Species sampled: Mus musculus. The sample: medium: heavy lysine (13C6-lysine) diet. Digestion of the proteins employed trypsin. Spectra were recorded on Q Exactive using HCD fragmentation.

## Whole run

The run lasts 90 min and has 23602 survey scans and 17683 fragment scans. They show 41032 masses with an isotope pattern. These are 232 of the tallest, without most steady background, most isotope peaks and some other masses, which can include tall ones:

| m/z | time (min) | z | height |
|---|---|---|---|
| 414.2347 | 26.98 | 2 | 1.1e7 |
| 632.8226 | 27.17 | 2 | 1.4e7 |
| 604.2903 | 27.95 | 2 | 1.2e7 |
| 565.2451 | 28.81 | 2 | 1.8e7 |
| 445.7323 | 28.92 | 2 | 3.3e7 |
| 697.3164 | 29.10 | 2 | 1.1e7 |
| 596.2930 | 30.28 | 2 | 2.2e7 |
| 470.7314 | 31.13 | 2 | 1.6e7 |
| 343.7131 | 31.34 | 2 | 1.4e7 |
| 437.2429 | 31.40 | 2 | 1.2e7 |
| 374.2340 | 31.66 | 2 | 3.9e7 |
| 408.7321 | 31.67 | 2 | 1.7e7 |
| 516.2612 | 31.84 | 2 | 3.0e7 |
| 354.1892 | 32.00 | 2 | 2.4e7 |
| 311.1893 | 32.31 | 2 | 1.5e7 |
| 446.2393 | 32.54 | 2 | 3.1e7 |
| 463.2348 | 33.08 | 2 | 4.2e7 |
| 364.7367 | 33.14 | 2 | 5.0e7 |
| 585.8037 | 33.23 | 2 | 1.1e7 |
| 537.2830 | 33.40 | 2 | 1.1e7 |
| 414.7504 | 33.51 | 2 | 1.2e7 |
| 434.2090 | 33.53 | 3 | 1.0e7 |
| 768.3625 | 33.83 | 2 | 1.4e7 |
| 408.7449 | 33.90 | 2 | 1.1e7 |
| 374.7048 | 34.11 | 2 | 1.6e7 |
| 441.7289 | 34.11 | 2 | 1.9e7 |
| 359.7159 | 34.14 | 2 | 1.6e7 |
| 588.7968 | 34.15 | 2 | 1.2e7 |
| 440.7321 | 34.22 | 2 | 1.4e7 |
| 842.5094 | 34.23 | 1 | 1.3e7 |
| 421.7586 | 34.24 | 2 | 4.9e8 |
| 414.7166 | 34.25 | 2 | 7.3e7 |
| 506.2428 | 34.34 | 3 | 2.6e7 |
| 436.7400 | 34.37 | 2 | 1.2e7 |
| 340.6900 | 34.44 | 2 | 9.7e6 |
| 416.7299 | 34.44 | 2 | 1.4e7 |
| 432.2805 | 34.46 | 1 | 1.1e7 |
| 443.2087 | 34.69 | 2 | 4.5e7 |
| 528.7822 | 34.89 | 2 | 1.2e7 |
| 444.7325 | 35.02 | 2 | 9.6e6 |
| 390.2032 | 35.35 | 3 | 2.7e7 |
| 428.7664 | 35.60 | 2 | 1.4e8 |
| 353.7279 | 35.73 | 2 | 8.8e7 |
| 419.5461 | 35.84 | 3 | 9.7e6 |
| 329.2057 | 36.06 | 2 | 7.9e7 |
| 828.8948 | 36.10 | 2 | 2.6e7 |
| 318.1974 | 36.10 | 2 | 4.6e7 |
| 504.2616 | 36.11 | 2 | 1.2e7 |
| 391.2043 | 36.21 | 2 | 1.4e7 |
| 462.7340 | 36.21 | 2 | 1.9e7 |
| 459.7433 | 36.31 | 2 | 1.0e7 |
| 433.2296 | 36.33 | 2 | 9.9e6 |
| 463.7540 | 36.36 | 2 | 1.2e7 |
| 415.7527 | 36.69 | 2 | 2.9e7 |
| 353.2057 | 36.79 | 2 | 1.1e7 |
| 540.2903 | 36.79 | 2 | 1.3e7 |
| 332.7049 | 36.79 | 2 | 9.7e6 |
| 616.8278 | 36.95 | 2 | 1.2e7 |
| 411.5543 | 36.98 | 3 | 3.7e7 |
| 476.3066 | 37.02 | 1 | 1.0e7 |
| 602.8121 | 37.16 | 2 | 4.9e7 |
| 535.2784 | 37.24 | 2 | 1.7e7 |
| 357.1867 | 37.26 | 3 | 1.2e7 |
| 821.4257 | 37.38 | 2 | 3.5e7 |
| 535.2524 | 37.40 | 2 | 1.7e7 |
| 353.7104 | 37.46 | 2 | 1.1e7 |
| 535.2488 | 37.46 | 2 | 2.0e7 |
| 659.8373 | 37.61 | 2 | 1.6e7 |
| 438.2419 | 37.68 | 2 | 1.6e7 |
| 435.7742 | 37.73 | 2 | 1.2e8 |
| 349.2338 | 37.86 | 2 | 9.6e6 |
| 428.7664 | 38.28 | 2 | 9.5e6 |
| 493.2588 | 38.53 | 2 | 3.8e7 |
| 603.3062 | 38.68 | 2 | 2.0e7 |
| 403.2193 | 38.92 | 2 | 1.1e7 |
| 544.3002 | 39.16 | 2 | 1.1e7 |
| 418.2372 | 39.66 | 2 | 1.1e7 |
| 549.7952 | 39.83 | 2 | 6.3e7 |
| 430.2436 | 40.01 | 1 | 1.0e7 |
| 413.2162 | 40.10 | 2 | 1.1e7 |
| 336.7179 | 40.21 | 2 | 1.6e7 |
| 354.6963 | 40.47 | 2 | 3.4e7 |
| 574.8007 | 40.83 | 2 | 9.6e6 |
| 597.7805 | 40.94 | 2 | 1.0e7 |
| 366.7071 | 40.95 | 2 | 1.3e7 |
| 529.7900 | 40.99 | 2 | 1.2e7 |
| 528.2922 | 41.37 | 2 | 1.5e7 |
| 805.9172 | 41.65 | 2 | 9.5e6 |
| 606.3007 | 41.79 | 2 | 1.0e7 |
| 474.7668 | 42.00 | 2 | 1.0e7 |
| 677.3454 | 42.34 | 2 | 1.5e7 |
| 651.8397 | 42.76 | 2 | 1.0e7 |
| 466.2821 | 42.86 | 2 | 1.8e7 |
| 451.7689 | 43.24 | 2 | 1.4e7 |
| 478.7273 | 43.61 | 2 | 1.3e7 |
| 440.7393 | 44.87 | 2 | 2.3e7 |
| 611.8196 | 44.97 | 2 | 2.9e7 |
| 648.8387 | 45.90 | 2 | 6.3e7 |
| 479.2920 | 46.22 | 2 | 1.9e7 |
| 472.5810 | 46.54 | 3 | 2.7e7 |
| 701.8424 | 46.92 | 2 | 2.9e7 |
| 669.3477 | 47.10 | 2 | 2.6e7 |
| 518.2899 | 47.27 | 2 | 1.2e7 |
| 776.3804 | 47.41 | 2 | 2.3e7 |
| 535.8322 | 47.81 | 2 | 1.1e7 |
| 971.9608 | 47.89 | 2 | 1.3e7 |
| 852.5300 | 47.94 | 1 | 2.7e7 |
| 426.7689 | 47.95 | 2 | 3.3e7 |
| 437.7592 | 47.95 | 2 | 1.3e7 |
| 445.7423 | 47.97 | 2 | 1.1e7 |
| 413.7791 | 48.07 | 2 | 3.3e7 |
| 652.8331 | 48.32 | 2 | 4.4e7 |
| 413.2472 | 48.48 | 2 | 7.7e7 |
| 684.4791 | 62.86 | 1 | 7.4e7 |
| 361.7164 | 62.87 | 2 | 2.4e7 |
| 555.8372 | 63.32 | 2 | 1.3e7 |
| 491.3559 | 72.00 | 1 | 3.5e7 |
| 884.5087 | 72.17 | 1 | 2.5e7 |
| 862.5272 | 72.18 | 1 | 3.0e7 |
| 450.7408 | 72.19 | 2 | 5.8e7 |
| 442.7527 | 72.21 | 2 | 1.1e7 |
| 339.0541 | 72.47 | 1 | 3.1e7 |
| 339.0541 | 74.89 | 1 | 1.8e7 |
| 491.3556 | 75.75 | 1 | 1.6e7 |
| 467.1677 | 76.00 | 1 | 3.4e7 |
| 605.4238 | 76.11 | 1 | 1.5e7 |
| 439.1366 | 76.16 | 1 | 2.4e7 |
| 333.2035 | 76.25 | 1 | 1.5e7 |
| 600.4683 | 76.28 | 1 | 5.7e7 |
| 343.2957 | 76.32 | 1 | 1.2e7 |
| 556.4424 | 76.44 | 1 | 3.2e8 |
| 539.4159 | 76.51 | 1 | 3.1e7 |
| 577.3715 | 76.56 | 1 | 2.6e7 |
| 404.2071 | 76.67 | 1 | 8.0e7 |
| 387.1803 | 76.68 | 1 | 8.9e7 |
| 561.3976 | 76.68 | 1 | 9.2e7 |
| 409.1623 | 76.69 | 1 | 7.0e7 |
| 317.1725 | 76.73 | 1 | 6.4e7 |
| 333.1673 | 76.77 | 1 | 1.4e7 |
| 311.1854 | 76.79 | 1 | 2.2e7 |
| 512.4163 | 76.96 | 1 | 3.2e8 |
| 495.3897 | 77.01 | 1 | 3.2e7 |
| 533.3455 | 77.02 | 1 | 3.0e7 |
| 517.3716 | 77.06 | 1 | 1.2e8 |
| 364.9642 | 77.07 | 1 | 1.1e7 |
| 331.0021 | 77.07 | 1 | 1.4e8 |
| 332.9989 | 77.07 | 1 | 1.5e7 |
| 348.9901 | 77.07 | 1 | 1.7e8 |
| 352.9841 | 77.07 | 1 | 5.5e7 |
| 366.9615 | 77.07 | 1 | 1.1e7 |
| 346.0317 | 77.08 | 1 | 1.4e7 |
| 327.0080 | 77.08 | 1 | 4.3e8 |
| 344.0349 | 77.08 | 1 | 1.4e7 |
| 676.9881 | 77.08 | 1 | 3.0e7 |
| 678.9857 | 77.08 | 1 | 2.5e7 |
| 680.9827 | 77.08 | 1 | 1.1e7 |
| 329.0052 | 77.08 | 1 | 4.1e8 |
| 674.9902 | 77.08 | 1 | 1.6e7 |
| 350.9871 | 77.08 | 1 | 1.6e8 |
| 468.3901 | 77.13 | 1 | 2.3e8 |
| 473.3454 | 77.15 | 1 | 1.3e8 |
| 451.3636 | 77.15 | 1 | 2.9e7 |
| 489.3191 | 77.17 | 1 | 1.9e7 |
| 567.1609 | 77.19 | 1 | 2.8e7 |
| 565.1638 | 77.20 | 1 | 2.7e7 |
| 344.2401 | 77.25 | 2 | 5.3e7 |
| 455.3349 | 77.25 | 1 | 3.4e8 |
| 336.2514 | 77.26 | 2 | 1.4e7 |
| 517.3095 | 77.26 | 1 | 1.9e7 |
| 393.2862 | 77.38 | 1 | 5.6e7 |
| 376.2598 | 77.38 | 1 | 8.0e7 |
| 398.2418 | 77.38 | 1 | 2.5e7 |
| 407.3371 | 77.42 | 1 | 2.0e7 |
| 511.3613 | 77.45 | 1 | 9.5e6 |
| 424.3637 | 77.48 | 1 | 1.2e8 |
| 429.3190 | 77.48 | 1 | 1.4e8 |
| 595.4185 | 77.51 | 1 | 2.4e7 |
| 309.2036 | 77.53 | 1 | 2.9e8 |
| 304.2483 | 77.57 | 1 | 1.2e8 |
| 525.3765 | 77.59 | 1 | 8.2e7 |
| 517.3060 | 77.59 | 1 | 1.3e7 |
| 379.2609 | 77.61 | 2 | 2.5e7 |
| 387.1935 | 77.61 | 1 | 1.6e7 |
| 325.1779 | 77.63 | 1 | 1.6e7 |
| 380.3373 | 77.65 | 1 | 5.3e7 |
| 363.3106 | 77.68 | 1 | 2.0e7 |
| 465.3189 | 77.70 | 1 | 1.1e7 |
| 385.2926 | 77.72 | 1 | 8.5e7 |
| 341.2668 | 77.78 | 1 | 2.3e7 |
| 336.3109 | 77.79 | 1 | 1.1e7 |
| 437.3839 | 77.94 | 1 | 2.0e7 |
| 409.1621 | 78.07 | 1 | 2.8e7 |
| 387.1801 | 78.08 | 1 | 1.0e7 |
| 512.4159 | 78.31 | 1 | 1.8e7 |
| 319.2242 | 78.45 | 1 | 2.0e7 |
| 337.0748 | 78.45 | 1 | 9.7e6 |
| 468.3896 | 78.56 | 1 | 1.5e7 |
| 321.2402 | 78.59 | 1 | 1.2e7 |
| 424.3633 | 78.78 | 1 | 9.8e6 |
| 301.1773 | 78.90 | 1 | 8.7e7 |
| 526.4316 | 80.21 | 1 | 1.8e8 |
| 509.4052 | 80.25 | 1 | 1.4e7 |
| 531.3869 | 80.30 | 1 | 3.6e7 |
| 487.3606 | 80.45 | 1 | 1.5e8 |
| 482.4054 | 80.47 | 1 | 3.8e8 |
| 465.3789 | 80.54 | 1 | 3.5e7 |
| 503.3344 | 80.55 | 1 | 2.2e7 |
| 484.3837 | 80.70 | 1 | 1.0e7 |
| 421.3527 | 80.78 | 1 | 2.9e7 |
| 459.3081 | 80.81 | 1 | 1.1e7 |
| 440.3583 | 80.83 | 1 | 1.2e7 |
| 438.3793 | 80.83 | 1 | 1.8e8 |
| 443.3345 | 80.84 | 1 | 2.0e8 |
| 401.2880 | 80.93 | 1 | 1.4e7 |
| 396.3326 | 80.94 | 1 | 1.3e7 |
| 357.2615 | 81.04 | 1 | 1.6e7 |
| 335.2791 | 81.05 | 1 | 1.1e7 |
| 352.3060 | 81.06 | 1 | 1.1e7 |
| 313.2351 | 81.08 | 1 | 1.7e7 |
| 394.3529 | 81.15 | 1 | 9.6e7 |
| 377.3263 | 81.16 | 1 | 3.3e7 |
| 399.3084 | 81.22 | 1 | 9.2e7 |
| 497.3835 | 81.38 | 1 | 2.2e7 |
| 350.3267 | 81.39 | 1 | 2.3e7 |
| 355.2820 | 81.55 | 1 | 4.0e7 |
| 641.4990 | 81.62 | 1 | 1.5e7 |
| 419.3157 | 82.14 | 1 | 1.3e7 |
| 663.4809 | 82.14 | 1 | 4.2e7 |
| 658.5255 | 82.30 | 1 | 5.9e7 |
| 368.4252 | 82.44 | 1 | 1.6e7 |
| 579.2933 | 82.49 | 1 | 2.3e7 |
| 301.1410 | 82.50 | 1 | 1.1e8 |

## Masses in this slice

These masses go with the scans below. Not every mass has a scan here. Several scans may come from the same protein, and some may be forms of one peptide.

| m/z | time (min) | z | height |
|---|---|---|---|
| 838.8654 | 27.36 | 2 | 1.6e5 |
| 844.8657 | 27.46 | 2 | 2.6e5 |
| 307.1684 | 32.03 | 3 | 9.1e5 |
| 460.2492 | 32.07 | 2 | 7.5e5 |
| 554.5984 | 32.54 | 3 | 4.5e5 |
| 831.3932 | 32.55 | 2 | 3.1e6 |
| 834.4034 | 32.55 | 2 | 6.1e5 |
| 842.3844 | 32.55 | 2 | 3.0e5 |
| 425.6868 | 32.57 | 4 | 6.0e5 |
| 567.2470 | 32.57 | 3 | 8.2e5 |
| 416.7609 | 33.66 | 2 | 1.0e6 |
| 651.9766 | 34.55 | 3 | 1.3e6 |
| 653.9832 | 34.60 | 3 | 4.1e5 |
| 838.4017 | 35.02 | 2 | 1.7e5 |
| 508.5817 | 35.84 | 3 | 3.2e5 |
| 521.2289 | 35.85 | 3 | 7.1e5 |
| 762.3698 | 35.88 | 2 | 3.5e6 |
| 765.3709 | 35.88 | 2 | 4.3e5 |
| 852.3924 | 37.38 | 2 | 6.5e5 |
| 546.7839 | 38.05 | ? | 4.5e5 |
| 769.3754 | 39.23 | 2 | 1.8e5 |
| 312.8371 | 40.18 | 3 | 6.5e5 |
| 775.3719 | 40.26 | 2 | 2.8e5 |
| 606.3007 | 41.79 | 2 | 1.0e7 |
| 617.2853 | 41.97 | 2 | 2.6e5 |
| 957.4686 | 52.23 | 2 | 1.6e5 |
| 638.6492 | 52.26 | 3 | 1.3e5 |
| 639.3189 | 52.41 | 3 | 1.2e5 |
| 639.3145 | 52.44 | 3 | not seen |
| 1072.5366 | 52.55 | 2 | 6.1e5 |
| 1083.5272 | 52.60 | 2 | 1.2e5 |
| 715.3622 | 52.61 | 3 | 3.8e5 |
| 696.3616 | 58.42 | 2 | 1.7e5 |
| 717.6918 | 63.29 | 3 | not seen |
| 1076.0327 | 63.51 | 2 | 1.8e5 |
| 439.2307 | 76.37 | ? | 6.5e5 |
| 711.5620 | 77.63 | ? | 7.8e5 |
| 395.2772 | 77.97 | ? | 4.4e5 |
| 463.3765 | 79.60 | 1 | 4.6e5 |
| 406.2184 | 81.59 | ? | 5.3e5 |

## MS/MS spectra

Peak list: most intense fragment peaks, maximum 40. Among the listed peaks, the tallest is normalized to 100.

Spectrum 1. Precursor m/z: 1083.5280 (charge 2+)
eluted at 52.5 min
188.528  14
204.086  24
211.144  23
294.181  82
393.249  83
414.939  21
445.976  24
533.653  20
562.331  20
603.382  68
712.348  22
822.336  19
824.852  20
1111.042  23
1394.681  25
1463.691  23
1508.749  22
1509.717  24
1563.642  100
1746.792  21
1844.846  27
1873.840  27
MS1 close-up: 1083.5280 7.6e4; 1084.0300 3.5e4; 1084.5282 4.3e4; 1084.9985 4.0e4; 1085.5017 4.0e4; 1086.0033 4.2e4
Candidate: TSQGNAVNPVWEEEPIVFK with a sodium ion in place of a proton (+21.982 Da) (unlocalised)
Chance of being right: 40%
Explained peaks:
294.181	y2+
393.249	y3+
603.382	y5+
1394.681	y11+
1508.749	y12+
1563.642	b14+
211.144	int(PI)

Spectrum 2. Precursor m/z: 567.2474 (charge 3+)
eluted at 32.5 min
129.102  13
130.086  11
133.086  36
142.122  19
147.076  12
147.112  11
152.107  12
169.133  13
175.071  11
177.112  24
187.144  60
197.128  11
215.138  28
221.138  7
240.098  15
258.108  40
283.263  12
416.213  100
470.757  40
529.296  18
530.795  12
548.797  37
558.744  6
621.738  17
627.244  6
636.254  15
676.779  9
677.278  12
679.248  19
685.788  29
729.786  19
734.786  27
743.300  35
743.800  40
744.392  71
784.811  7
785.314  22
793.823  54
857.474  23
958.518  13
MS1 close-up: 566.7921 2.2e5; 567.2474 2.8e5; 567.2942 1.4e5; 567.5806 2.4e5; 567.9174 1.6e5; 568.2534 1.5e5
Candidate: LTDVAEEC(+57.02)QNNQLK plus a calcium ion in place of two protons (+37.947 Da), site not determined
Chance of being right: 40%
Explained peaks:
147.112	y1+
744.392	y6+
636.254	y10++
685.788	y11++
743.300	y12++
793.823	y13++
215.138	b2+
129.102	y1-H2O+
130.086	y1-NH3+
627.244	y10-H2O++
676.779	y11-H2O++
677.278	y11-NH3++
734.786	y12-NH3++
784.811	y13-H2O++
785.314	y13-NH3++
197.128	b2-H2O+
187.144	a2+
743.800	y12++ isotope

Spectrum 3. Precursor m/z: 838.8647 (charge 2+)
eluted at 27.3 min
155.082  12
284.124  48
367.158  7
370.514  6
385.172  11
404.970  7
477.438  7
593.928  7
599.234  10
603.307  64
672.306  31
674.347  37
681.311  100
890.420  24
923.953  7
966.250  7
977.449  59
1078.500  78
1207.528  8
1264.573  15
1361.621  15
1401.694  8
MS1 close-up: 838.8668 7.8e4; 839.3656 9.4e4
Candidate: EADPGETSSEAPSE(+14.02)TR
Chance of being right: 85%
Explained peaks:
603.307	y5+
674.347	y6+
890.420	y8+
977.449	y9+
1078.500	y10+
1207.528	y11+
1264.573	y12+
1361.621	y13+
681.311	y13++
599.234	b6+
672.306	y13-H2O++
155.082	int(PG)
284.124	int(ADP)
385.172	int(PGET)

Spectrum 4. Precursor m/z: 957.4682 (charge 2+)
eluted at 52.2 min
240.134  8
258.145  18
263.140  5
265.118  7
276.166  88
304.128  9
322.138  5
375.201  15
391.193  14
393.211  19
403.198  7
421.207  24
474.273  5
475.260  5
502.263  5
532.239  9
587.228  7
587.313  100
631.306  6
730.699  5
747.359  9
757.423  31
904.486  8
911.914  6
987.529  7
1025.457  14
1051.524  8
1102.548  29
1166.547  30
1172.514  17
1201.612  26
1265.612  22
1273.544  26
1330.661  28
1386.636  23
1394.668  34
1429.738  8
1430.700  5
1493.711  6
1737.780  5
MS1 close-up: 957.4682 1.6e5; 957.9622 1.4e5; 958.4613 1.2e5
Candidate: VGTYVEVDM(+15.99)FGLPVDTR
Chance of being right: 99%
Explained peaks:
276.166	y2+
391.193	y3+
587.313	y5+
757.423	y7+
904.486	y8+
1051.524	y9+
1166.547	y10+
1265.612	y11+
1394.668	y12+
1493.711	y13+
747.359	y13++
258.145	b3+
421.207	b4+
987.529	y9-CH4SO+
1102.548	y10-CH4SO+
1201.612	y11-CH4SO+
1330.661	y12-CH4SO+
1429.738	y13-CH4SO+
240.134	b3-H2O+
403.198	b4-H2O+
502.263	b5-H2O+
631.306	b6-H2O+
393.211	a4+
263.140	int(YV)
265.118	int(TY)
304.128	int(GTY-H2O)
322.138	int(GTY)

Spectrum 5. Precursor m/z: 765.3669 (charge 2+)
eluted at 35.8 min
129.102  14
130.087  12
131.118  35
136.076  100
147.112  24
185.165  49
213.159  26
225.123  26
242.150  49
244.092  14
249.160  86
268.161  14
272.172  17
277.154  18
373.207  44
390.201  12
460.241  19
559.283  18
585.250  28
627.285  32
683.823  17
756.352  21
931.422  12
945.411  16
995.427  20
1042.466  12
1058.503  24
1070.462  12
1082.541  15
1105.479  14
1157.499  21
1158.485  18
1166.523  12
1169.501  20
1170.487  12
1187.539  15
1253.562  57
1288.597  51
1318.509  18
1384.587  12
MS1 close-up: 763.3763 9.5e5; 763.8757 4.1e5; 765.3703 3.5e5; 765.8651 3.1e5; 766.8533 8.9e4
Candidate: LQTELEQEYQDK(+6.02)
Chance of being right: 99%
Explained peaks:
268.161	y2+
559.283	y4+
945.411	y7+
1058.503	y8+
1187.539	y9+
1288.597	y10+
242.150	b2+
225.123	b2-NH3+
136.076	imm Y

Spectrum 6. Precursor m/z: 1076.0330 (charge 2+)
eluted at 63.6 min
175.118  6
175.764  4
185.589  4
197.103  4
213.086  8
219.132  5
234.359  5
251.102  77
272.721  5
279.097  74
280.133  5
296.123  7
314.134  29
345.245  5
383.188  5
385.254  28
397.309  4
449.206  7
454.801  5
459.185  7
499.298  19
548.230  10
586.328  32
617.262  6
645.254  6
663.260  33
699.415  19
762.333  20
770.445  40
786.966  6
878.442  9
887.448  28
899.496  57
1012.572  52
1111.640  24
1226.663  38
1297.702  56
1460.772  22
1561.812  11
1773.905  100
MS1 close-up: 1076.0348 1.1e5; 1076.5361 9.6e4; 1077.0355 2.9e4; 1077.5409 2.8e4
Candidate: DYVPDTYADVIEALSNPIR
Chance of being right: 99%
Explained peaks:
175.118	y1+
385.254	y3+
499.298	y4+
586.328	y5+
699.415	y6+
770.445	y7+
899.496	y8+
1012.572	y9+
1111.640	y10+
1226.663	y11+
1297.702	y12+
1460.772	y13+
1561.812	y14+
1773.905	y16+
887.448	y16++
279.097	b2+
878.442	y16-H2O++
251.102	a2+
213.086	int(PD)
296.123	int(PDT-H2O)
314.134	int(PDT)
548.230	int(PDTYA)
663.260	int(PDTYAD)

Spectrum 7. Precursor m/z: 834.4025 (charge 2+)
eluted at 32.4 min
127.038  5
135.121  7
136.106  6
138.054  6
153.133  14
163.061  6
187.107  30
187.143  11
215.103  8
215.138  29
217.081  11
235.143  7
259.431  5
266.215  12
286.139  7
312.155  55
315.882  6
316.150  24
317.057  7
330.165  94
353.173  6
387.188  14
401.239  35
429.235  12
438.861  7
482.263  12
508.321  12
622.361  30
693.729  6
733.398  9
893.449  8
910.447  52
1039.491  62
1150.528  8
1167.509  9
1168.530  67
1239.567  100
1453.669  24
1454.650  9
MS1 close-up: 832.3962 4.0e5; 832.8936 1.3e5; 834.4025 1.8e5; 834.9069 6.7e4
Candidate: LTDVAEEC(+57.02)QNNQLK(+6.02)
Chance of being right: 99%
Explained peaks:
153.133	y1+
266.215	y2+
508.321	y4+
622.361	y5+
910.447	y7+
1039.491	y8+
1168.530	y9+
1239.567	y10+
1453.669	y12+
215.138	b2+
330.165	b3+
429.235	b4+
135.121	y1-H2O+
136.106	y1-NH3+
733.398	y6-NH3+
1150.528	y9-H2O+
312.155	b3-H2O+
482.263	b5-H2O+
187.143	a2+
401.239	a4+
187.107	int(DV-CO)
215.103	int(DV)
217.081	int(TD)
286.139	int(DVA)
316.150	int(TDV)
387.188	int(TDVA)

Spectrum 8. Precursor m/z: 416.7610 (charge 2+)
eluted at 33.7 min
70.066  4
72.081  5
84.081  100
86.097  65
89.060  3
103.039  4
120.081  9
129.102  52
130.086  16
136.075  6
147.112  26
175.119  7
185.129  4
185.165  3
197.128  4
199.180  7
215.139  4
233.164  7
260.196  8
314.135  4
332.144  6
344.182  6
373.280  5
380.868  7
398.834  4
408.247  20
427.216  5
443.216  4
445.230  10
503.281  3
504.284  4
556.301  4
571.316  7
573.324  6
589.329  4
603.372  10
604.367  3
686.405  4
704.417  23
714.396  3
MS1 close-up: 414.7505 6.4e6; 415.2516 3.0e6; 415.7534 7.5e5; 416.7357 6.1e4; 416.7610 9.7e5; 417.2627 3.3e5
Candidate: KTTELIK
Chance of being right: 99%
Explained peaks:
147.112	y1+
260.196	y2+
373.280	y3+
603.372	y5+
704.417	y6+
573.324	b5+
686.405	b6+
129.102	y1-H2O+
130.086	y1-NH3+
443.216	b4-NH3+
556.301	b5-NH3+
408.247	precursor-NH3++
314.135	int(TTE-H2O)
332.144	int(TTE)
344.182	int(TEL)
445.230	int(TTEL)
84.081	imm K-NH3
86.097	imm L/I

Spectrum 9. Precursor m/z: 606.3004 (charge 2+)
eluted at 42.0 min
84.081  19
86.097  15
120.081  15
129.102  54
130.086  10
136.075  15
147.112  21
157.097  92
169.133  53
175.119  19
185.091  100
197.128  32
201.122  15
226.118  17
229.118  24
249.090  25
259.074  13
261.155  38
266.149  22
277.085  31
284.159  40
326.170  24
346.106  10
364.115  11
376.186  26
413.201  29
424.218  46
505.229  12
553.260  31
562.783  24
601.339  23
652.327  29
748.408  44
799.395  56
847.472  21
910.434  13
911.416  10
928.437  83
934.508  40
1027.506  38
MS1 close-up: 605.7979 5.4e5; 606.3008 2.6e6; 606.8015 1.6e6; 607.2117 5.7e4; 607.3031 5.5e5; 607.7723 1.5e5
Candidate: SPVEFVEYNK
Chance of being right: 99%
Explained peaks:
147.112	y1+
261.155	y2+
424.218	y3+
553.260	y4+
652.327	y5+
799.395	y6+
928.437	y7+
1027.506	y8+
562.783	y9++
185.091	b2+
284.159	b3+
413.201	b4+
129.102	y1-H2O+
130.086	y1-NH3+
910.434	y7-H2O+
911.416	y7-NH3+
266.149	b3-H2O+
157.097	a2+
169.133	int(PV-CO)
197.128	int(PV)
201.122	int(VE-CO)
229.118	int(VE)
326.170	int(PVE)
376.186	int(VEF)
505.229	int(EFVE)
84.081	imm K-NH3
120.081	imm F
136.075	imm Y

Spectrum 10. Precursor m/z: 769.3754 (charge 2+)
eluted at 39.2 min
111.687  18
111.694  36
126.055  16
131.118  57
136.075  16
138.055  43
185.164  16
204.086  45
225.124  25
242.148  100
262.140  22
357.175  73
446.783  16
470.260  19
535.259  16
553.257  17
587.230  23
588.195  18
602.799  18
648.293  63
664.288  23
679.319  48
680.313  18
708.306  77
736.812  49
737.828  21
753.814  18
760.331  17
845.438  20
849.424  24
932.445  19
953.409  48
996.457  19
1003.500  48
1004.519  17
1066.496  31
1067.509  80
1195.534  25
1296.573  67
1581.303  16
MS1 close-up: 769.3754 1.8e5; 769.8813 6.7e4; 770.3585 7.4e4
Against scan 5, this peptide measures about 8.02 Da heavier. Recurring here: scan 5's b2+. Shifted by that mass: that scan's y7+ to 953.409, y8+ to 1066.496, y9+ to 1195.534.
Candidate: LQTELE(+14.02)QEYQDK
Chance of being right: 70%
Other possibilities: LQTELEQE(+14.02)YQDK, probability 15%
Explained peaks, taking the likeliest candidate:
262.140	y2+
553.257	y4+
953.409	y7+
1066.496	y8+
1195.534	y9+
1296.573	y10+
242.148	b2+
664.288	y5-H2O+
225.124	b2-NH3+
136.075	imm Y

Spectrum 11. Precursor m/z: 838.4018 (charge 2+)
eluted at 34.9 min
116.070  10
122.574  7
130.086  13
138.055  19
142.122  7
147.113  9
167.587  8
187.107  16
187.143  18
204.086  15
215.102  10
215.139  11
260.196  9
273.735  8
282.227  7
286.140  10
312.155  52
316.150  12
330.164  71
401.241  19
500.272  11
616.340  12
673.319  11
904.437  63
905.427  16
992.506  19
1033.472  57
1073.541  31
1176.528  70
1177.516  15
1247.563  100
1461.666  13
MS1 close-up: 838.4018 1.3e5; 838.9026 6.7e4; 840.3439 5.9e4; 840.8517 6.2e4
Against scan 7, the neutral mass is about 8.00 Da heavier. Recurring here: scan 7's b2+ and b3+. Shifted by that mass: scan 7's y9+ to 1176.528, y10+ to 1247.563, y12+ to 1461.666.
Candidate: LTDVAE(+14.02)EC(+57.02)QNNQLK
Chance of being right: 90%
Explained peaks:
147.113	y1+
260.196	y2+
616.340	y5+
904.437	y7+
1033.472	y8+
1176.528	y9+
1247.563	y10+
1461.666	y12+
215.139	b2+
330.164	b3+
500.272	b5+
130.086	y1-NH3+
312.155	b3-H2O+
187.143	a2+
187.107	int(DV-CO)
215.102	int(DV)
286.140	int(DVA)
316.150	int(TDV)

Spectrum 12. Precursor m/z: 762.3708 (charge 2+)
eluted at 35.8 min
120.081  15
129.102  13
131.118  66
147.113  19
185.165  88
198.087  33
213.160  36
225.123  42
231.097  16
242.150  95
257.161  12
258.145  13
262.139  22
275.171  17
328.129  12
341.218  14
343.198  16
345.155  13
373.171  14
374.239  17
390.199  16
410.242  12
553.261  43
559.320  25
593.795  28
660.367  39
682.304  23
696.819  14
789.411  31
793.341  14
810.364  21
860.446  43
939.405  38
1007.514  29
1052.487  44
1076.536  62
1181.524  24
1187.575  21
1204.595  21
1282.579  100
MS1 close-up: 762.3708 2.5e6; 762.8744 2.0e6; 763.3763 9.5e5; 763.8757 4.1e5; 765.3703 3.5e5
Against scan 5, the neutral mass is about 5.99 Da lighter. The peaks in common include that scan's b2+. Shifted by that mass: scan 5's y7+ to 939.405, y9+ to 1181.524, y10+ to 1282.579.
Candidate: LQTELEQEYQDK
Chance of being right: 90%
Explained peaks:
147.113	y1+
262.139	y2+
390.199	y3+
553.261	y4+
682.304	y5+
810.364	y6+
939.405	y7+
1052.487	y8+
1181.524	y9+
1282.579	y10+
242.150	b2+
343.198	b3+
129.102	y1-H2O+
373.171	y3-NH3+
793.341	y6-NH3+
696.819	y11-H2O++
225.123	b2-NH3+
231.097	int(TE)

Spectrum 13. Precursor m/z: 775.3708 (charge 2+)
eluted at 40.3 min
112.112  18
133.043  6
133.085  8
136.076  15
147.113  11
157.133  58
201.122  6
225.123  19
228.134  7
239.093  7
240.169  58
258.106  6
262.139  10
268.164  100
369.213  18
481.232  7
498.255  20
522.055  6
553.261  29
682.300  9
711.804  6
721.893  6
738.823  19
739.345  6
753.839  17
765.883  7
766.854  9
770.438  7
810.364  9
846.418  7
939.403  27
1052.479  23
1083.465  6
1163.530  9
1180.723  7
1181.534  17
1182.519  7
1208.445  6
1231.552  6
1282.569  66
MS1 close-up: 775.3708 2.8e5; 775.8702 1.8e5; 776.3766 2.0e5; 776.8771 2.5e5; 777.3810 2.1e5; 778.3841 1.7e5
Compared with scan 12, the neutral mass is about 26.00 Da heavier. The peaks in common include scan 12's y2+, y4+, y5+, y6+, y7+, y8+, y9+ and y10+.
Candidate: (+26.02)-LQTELEQEYQDK
Chance of being right: 85%
Explained peaks:
147.113	y1+
262.139	y2+
553.261	y4+
682.300	y5+
810.364	y6+
939.403	y7+
1052.479	y8+
1181.534	y9+
1282.569	y10+
268.164	b2+
369.213	b3+
498.255	b4+
1163.530	y9-H2O+
481.232	b4-NH3+
112.112	a1+
240.169	a2+
766.854	precursor-NH3++
258.106	int(EQ)
136.076	imm Y

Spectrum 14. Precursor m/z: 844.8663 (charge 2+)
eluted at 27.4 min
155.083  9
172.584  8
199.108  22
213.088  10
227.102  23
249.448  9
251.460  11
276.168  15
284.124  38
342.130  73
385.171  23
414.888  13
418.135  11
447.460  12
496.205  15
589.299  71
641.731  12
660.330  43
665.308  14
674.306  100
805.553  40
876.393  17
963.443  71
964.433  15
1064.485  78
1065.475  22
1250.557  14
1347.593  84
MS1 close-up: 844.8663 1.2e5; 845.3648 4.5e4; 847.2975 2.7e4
Candidate: (+26.02)-EADPGETSSEAPSETR
Chance of being right: 90%
Explained peaks:
276.168	y2+
589.299	y5+
660.330	y6+
876.393	y8+
963.443	y9+
1064.485	y10+
1250.557	y12+
1347.593	y13+
674.306	y13++
227.102	b2+
342.130	b3+
496.205	b5+
665.308	y13-H2O++
199.108	a2+
155.083	int(PG)
213.088	int(DP)
284.124	int(ADP)
385.171	int(PGET)

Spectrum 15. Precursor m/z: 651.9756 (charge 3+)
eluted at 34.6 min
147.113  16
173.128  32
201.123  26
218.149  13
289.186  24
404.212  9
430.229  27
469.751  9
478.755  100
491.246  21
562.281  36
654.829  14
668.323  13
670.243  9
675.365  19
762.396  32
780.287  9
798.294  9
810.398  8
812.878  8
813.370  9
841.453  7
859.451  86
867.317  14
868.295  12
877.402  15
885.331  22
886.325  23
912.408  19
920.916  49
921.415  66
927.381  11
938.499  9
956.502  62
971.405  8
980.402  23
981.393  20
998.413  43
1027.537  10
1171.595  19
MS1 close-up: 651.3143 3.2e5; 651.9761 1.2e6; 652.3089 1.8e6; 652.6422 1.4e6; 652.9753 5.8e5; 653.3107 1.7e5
Candidate: ISEDSNHGSAPPSLASDAAK
Chance of being right: 99%
Explained peaks:
147.113	y1+
218.149	y2+
289.186	y3+
404.212	y4+
491.246	y5+
562.281	y6+
675.365	y7+
762.396	y8+
859.451	y9+
430.229	y9++
956.502	y10+
478.755	y10++
1027.537	y11+
1171.595	y13+
654.829	y14++
812.878	y17++
877.402	y18++
920.916	y19++
201.123	b2+
927.381	b9+
998.413	b10+
938.499	y10-H2O+
469.751	y10-H2O++
912.408	y19-NH3++
980.402	b10-H2O+
981.393	b10-NH3+
173.128	a2+
921.415	y19++ isotope

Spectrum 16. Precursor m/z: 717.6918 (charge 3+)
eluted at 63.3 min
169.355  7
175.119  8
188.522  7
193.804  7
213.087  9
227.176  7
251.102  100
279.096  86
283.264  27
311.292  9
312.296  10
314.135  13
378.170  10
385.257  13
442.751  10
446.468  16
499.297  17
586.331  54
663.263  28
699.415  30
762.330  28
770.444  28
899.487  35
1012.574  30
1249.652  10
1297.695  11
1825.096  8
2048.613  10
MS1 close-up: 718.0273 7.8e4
Same neutral mass as scan 6, in a different charge state and at about the same time. The peaks in common include that scan's y3+, y4+, y5+, y6+, y7+, y8+, y9+ and y12+.
Candidate: DYVPDTYADVIEALSNPIR
Chance of being right: 99%
Explained peaks:
175.119	y1+
385.257	y3+
499.297	y4+
586.331	y5+
699.415	y6+
770.444	y7+
899.487	y8+
1012.574	y9+
1297.695	y12+
279.096	b2+
378.170	b3+
251.102	a2+
213.087	int(PD)
314.135	int(PDT)
663.263	int(PDTYAD)

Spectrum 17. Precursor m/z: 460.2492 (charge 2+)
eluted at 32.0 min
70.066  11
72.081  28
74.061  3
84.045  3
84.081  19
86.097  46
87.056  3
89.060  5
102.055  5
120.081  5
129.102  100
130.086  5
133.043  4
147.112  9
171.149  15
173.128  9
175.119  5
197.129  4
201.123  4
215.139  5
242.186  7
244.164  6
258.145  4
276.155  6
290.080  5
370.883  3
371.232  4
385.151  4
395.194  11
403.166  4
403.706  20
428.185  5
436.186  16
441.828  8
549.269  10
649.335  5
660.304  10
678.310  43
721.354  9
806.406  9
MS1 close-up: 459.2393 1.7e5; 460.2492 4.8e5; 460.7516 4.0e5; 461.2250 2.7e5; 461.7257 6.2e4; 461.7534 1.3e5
Candidate: LKEIC(+57.02)EK
Chance of being right: 99%
Explained peaks:
147.112	y1+
276.155	y2+
436.186	y3+
549.269	y4+
678.310	y5+
806.406	y6+
403.706	y6++
242.186	b2+
371.232	b3+
129.102	y1-H2O+
130.086	y1-NH3+
258.145	y2-H2O+
660.304	y5-H2O+
395.194	y6-NH3++
290.080	int(C(+57.02)E)
385.151	int(EIC(+57.02)-H2O)
403.166	int(EIC(+57.02))
84.045	imm E-H2O
84.081	imm K-NH3
86.097	imm L/I
102.055	imm E
133.043	imm C(cam)

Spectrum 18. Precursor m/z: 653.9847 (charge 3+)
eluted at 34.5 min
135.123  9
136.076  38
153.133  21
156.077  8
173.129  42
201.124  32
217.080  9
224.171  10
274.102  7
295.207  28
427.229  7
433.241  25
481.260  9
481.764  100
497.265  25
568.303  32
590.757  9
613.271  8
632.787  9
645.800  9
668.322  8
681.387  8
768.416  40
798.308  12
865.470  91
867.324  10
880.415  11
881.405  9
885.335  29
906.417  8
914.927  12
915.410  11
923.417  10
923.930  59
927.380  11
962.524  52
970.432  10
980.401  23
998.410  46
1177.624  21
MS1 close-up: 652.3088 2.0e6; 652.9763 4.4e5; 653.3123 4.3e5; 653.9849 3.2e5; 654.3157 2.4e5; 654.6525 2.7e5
Compared with scan 15, this peptide measures about 6.03 Da heavier. Recurring here: that scan's b2+, b9+ and b10+. Shifted by that mass: that scan's y2+ to 224.171, y3+ to 295.207, y5+ to 497.265, y6+ to 568.303, y7+ to 681.387.
Candidate: ISEDSNHGSAPPSLASDAAK(+6.02)
Chance of being right: 99%
Explained peaks:
153.133	y1+
224.171	y2+
295.207	y3+
497.265	y5+
568.303	y6+
681.387	y7+
768.416	y8+
865.470	y9+
433.241	y9++
962.524	y10+
481.764	y10++
1177.624	y13+
880.415	y18++
923.930	y19++
201.124	b2+
927.380	b9+
998.410	b10+
135.123	y1-H2O+
914.927	y19-H2O++
915.410	y19-NH3++
980.401	b10-H2O+
173.129	a2+
217.080	int(SE)
274.102	int(ASD)

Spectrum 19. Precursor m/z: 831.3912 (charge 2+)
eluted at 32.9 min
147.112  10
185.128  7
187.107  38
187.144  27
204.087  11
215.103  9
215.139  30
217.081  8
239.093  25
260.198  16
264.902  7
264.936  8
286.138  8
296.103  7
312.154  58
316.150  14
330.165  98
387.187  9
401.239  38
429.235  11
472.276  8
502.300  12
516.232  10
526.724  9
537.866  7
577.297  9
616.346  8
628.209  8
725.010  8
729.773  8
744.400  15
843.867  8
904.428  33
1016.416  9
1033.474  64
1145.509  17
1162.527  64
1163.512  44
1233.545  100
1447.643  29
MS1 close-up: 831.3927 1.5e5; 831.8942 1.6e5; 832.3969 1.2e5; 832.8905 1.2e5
Against scan 7, the neutral mass is about 6.02 Da lighter. Shared peaks include scan 7's b2+, b3+ and b4+. Shifted by that mass: that scan's y1+ to 147.112, y2+ to 260.198, y4+ to 502.300, y5+ to 616.346, y7+ to 904.428.
Candidate: LTDVAEEC(+57.02)QNNQLK
Chance of being right: 99%
Explained peaks:
147.112	y1+
260.198	y2+
502.300	y4+
616.346	y5+
744.400	y6+
904.428	y7+
1033.474	y8+
1162.527	y9+
1233.545	y10+
1447.643	y12+
215.139	b2+
330.165	b3+
429.235	b4+
1145.509	y9-NH3+
312.154	b3-H2O+
187.144	a2+
401.239	a4+
187.107	int(DV-CO)
215.103	int(DV)
217.081	int(TD)
286.138	int(DVA)
316.150	int(TDV)
387.187	int(TDVA)

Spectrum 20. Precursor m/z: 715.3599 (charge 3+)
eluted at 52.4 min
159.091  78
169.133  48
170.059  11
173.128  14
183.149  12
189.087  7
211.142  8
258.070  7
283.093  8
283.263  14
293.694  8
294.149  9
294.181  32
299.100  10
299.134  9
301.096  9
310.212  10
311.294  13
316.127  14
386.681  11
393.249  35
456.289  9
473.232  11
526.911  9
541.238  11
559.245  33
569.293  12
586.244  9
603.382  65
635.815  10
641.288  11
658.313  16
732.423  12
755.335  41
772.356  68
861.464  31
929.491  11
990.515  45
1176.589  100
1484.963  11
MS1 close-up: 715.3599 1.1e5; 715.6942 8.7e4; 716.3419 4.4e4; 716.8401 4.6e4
Candidate: TSQGNAVNPVWEEEPIVFK
Chance of being right: 99%
Explained peaks:
294.181	y2+
393.249	y3+
603.382	y5+
732.423	y6+
861.464	y7+
990.515	y8+
1176.589	y9+
189.087	b2+
559.245	b6+
658.313	b7+
772.356	b8+
299.134	b3-H2O+
541.238	b6-H2O+
641.288	b7-NH3+
755.335	b8-NH3+
183.149	int(PI-CO)
211.142	int(PI)
310.212	int(PIV)
316.127	int(WE)
159.091	imm W

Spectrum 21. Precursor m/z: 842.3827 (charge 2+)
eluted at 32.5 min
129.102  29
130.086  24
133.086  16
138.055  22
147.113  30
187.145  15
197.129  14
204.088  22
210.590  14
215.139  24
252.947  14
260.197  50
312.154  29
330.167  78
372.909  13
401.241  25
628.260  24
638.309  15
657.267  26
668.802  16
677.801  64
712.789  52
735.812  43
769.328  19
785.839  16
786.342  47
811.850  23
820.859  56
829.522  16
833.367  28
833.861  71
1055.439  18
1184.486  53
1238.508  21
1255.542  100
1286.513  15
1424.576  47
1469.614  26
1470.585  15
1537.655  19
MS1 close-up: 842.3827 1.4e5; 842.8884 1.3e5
Compared with scan 19, this peptide measures about 21.98 Da heavier. Recurring here: that scan's b2+, b3+, y1+ and y2+. Moved by the same mass: scan 19's y8+ to 1055.439, y9+ to 1184.486, y10+ to 1255.542, y12+ to 1469.614.
Candidate: LTDVAEEC(+57.02)QNNQLK, carrying a sodium ion in place of a proton (+21.982 Da) at an undetermined site
Chance of being right: 90%
Explained peaks:
147.113	y1+
260.197	y2+
1055.439	y8+
1184.486	y9+
1255.542	y10+
628.260	y10++
677.801	y11++
1469.614	y12+
785.839	y13++
215.139	b2+
330.167	b3+
1424.576	b12+
1537.655	b13+
129.102	y1-H2O+
130.086	y1-NH3+
1238.508	y10-NH3+
668.802	y11-H2O++
197.129	b2-H2O+
312.154	b3-H2O+
187.145	a2+
833.367	precursor-H2O++
833.861	precursor-NH3++

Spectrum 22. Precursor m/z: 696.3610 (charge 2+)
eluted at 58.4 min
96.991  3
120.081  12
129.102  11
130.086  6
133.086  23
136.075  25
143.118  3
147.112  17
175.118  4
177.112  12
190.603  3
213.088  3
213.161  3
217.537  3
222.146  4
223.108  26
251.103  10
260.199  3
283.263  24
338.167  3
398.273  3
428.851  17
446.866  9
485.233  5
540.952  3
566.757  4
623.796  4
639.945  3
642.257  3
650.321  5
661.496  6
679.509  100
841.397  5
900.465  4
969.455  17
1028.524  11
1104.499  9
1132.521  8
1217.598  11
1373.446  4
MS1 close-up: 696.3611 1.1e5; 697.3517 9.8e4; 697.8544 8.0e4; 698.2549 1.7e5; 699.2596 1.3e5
Candidate: SYIQEVVQYIK with a sodium ion in place of a proton (+21.982 Da) (unlocalised)
Chance of being right: 90%
Explained peaks:
147.112	y1+
260.199	y2+
900.465	y7+
1028.524	y8+
251.103	b2+
841.397	b7+
969.455	b8+
1132.521	b9+
129.102	y1-H2O+
130.086	y1-NH3+
223.108	a2+
136.075	imm Y

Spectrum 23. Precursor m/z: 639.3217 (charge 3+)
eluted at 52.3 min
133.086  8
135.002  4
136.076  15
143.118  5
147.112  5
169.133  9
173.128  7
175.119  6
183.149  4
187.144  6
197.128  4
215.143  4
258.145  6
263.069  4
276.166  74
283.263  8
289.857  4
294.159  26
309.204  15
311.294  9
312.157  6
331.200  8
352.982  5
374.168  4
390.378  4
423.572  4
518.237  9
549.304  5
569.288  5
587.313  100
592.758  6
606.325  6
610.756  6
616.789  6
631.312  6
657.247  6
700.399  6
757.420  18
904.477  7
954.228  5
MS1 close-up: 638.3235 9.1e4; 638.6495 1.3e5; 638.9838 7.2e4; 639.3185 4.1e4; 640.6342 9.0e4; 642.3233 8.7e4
Candidate: VGTYVEVDM(+15.99)FGLPVDTR picked at isotope +2
Chance of being right: 90%
Explained peaks:
175.119	y1+
276.166	y2+
587.313	y5+
294.159	y5++
700.399	y6+
757.420	y7+
904.477	y8+
258.145	b3+
374.168	y3-NH3+
631.312	b6-H2O+
169.133	int(PV-CO)
197.128	int(PV)
263.069	int(DM(+15.99))
312.157	int(PVD)
136.076	imm Y

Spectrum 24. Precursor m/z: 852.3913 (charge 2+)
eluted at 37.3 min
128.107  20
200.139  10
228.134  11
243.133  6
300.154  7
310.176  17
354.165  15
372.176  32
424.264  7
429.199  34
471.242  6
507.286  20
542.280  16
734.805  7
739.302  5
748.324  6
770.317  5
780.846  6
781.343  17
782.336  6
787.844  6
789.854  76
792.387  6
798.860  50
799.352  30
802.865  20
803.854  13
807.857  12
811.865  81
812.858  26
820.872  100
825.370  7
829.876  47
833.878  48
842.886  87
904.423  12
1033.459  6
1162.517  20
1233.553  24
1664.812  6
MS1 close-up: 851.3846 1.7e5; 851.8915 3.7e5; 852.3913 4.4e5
Candidate: (+42.01)-LTDVAEEC(+57.02)QNNQLK
Chance of being right: 35%
Explained peaks:
904.423	y7+
1033.459	y8+
1162.517	y9+
1233.553	y10+
372.176	b3+
471.242	b4+
542.280	b5+
354.165	b3-H2O+
128.107	a1+

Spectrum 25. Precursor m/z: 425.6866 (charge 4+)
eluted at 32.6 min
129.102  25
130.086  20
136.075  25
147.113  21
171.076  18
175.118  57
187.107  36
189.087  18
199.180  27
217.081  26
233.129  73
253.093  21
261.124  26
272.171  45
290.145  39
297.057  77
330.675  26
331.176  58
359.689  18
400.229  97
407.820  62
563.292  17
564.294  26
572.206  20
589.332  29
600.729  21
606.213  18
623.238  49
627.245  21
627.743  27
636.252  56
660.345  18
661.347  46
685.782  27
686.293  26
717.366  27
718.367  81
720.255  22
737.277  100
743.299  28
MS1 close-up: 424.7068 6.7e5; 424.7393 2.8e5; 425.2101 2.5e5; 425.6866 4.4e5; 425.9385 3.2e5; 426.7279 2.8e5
Candidate: LTDVAEEC(+57.02)QNNQLK and a calcium ion in place of two protons (+37.947 Da), position not fixed by the fragments
Chance of being right: 40%
Explained peaks:
147.113	y1+
600.729	y9++
636.252	y10++
685.782	y11++
743.299	y12++
129.102	y1-H2O+
130.086	y1-NH3+
627.245	y10-H2O++
627.743	y10-NH3++

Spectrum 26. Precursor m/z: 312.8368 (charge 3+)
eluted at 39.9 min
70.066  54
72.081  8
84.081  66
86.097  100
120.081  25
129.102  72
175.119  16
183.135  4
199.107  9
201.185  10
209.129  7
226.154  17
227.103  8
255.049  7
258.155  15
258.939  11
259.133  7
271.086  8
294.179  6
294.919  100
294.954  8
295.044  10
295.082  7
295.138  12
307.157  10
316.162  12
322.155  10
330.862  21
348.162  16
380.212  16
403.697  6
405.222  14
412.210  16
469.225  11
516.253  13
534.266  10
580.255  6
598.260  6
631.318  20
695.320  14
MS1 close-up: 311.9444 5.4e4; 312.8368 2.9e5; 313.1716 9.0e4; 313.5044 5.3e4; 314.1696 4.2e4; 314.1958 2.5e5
Candidate: LKPEFM(+15.99)R
Chance of being right: 99%
Explained peaks:
175.119	y1+
322.155	y2+
469.225	y3+
598.260	y4+
695.320	y5+
348.162	y5++
412.210	y6++
258.155	y2-CH4SO+
405.222	y3-CH4SO+
534.266	y4-CH4SO+
580.255	y4-H2O+
631.318	y5-CH4SO+
316.162	y5-CH4SO++
380.212	y6-CH4SO++
403.697	y6-NH3++
70.066	imm P
84.081	imm K-NH3
86.097	imm L/I
120.081	imm F

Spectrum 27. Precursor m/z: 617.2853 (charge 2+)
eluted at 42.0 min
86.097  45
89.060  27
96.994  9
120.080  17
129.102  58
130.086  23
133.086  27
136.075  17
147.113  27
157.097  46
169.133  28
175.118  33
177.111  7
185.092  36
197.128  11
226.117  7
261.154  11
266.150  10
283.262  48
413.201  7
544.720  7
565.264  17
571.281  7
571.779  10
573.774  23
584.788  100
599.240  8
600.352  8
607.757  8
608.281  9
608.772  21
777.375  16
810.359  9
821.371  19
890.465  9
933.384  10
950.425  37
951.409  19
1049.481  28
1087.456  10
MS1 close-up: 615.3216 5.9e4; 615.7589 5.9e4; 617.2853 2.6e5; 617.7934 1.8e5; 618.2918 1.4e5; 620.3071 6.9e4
Relative to scan 9, the neutral mass is about 21.97 Da heavier. Shared peaks include scan 9's b2+, b4+, y1+ and y2+. Shifted by that mass, divided by the ion's charge: scan 9's y6+ to 821.371, y7+ to 950.425, y8+ to 1049.481, y9++ to 573.774.
Candidate: SPVEFVEYNK, carrying a sodium ion in place of a proton (+21.982 Da) at an undetermined site
Chance of being right: 90%
Explained peaks:
147.113	y1+
261.154	y2+
821.371	y6+
950.425	y7+
1049.481	y8+
573.774	y9++
185.092	b2+
413.201	b4+
810.359	b7+
1087.456	b9+
129.102	y1-H2O+
130.086	y1-NH3+
933.384	y7-NH3+
565.264	y9-NH3++
266.150	b3-H2O+
157.097	a2+
608.281	precursor-H2O++
608.772	precursor-NH3++
169.133	int(PV-CO)
197.128	int(PV)
120.080	imm F
136.075	imm Y

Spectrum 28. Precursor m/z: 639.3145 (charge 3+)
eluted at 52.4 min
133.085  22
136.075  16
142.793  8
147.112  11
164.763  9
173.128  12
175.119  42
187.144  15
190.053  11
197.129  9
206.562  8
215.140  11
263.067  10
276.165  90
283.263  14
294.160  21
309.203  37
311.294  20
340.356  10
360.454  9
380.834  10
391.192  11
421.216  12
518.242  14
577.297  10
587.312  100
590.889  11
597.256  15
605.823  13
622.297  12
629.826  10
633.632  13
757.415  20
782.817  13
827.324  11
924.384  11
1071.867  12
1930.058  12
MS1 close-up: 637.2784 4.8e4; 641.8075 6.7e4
Candidate: VGTYVEVDM(+15.99)FGLPVDTR picked at isotope +2
Chance of being right: 90%
Explained peaks:
175.119	y1+
276.165	y2+
391.192	y3+
587.312	y5+
294.160	y5++
757.415	y7+
197.129	int(PV)
263.067	int(DM(+15.99))
136.075	imm Y

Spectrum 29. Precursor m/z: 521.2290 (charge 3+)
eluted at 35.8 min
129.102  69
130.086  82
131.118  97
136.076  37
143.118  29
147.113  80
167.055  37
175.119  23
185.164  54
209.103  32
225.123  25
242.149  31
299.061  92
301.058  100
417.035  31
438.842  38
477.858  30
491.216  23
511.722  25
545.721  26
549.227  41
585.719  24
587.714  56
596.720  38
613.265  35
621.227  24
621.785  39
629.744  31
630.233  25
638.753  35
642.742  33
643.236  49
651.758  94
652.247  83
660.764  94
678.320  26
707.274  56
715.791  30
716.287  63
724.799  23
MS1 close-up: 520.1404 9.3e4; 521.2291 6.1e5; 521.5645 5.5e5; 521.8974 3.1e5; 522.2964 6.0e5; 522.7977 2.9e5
Candidate: LQTELEQEYQDK plus a calcium ion in place of two protons (+37.947 Da), site not determined
Chance of being right: 40%
Explained peaks:
147.113	y1+
545.721	y8++
660.764	y10++
724.799	y11++
242.149	b2+
129.102	y1-H2O+
130.086	y1-NH3+
651.758	y10-H2O++
652.247	y10-NH3++
715.791	y11-H2O++
716.287	y11-NH3++
225.123	b2-NH3+
549.227	int(QEYQ)
136.076	imm Y

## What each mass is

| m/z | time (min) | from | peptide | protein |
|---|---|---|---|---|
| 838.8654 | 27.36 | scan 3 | EADPGETSSEAPSE(+14.02)TR | Plcb1 |
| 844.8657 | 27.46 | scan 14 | (+26.02)-EADPGETSSEAPSETR | Plcb1 |
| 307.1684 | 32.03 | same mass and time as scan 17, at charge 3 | LKEIC(+57.02)EK | Plcb1 |
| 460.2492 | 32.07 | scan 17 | LKEIC(+57.02)EK | Plcb1 |
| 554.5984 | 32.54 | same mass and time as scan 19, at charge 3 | LTDVAEEC(+57.02)QNNQLK | Plcb1 |
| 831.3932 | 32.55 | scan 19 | LTDVAEEC(+57.02)QNNQLK | Plcb1 |
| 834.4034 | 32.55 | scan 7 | LTDVAEEC(+57.02)QNNQLK(+6.02) | Plcb1 |
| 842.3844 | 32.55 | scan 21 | LTDVAEEC(+57.02)QNNQLK and a sodium ion in place of a proton (+21.982 Da), position not fixed by the fragments | Plcb1 |
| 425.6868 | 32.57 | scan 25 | LTDVAEEC(+57.02)QNNQLK and a calcium ion in place of two protons (+37.947 Da), position not fixed by the fragments (only a guess) | Plcb1, if the peptide is right |
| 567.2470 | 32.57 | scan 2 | LTDVAEEC(+57.02)QNNQLK with a calcium ion in place of two protons (+37.947 Da); the site is not settled (only a guess) | Plcb1, if the peptide is right |
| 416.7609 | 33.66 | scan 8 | KTTELIK | Plcb1 (or a close relative) |
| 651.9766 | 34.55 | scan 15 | ISEDSNHGSAPPSLASDAAK | Plcb1 |
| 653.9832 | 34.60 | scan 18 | ISEDSNHGSAPPSLASDAAK(+6.02) | Plcb1 |
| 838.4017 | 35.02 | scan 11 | LTDVAE(+14.02)EC(+57.02)QNNQLK | Plcb1 |
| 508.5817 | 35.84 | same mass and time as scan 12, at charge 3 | LQTELEQEYQDK | Plcb1 |
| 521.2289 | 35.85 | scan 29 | LQTELEQEYQDK + a calcium ion in place of two protons (+37.947 Da) (site open) (only a guess) | Plcb1, if the peptide is right |
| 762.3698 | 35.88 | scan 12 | LQTELEQEYQDK | Plcb1 |
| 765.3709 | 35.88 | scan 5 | LQTELEQEYQDK(+6.02) | Plcb1 |
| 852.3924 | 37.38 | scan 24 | (+42.01)-LTDVAEEC(+57.02)QNNQLK (only a guess) | Plcb1, if the peptide is right |
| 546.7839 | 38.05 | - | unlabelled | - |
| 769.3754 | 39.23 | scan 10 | LQTELE(+14.02)QEYQDK (site uncertain) | Plcb1 |
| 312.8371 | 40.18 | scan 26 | LKPEFM(+15.99)R | Plcb1 (or a close relative) |
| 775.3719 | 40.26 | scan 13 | (+26.02)-LQTELEQEYQDK | Plcb1 |
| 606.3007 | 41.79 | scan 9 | SPVEFVEYNK | Plcb1 |
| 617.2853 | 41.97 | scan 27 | SPVEFVEYNK with a sodium ion in place of a proton (+21.982 Da); the site is not settled | Plcb1 |
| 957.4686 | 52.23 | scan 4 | VGTYVEVDM(+15.99)FGLPVDTR | Plcb1 |
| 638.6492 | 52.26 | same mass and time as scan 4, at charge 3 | VGTYVEVDM(+15.99)FGLPVDTR | Plcb1 |
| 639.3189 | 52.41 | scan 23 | VGTYVEVDM(+15.99)FGLPVDTR picked at isotope +2 | Plcb1 |
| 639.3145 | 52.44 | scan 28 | VGTYVEVDM(+15.99)FGLPVDTR picked at isotope +2 | Plcb1 |
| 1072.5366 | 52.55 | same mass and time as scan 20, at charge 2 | TSQGNAVNPVWEEEPIVFK | Plcb1 |
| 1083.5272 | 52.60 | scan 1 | TSQGNAVNPVWEEEPIVFK plus a sodium ion in place of a proton (+21.982 Da), site not determined (only a guess) | Plcb1, if the peptide is right |
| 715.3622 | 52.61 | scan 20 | TSQGNAVNPVWEEEPIVFK | Plcb1 |
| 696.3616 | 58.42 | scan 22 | SYIQEVVQYIK, carrying a sodium ion in place of a proton (+21.982 Da) at an undetermined site | Plcb1 |
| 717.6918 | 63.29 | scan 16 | DYVPDTYADVIEALSNPIR | Plcb1 |
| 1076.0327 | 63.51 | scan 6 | DYVPDTYADVIEALSNPIR | Plcb1 |
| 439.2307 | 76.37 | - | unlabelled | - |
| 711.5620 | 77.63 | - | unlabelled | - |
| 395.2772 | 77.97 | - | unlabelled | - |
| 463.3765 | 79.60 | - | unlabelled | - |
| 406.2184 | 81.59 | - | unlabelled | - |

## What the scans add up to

- Scans 3, 4, 5, 6, 7, 8, 9, 10, 11, 12, 13, 14, 15, 16, 17, 18, 19, 20, 21, 22, 23, 26, 27 and 28: 12 peptides of 1-phosphatidylinositol 4,5-bisphosphate phosphodiesterase beta-1 (Plcb1, Q9Z1B3). These scans cover residues 582-591, 650-656, 693-709, 717-735, 797-815, 841-856, 940-946, 1042-1055, 1057-1063, 1101-1111, 1142-1153 and 1173-1192 of its 1216 residues. 2 of the peptides could also come from a close relative. Scans 1, 2, 24, 25 and 29 may belong here too.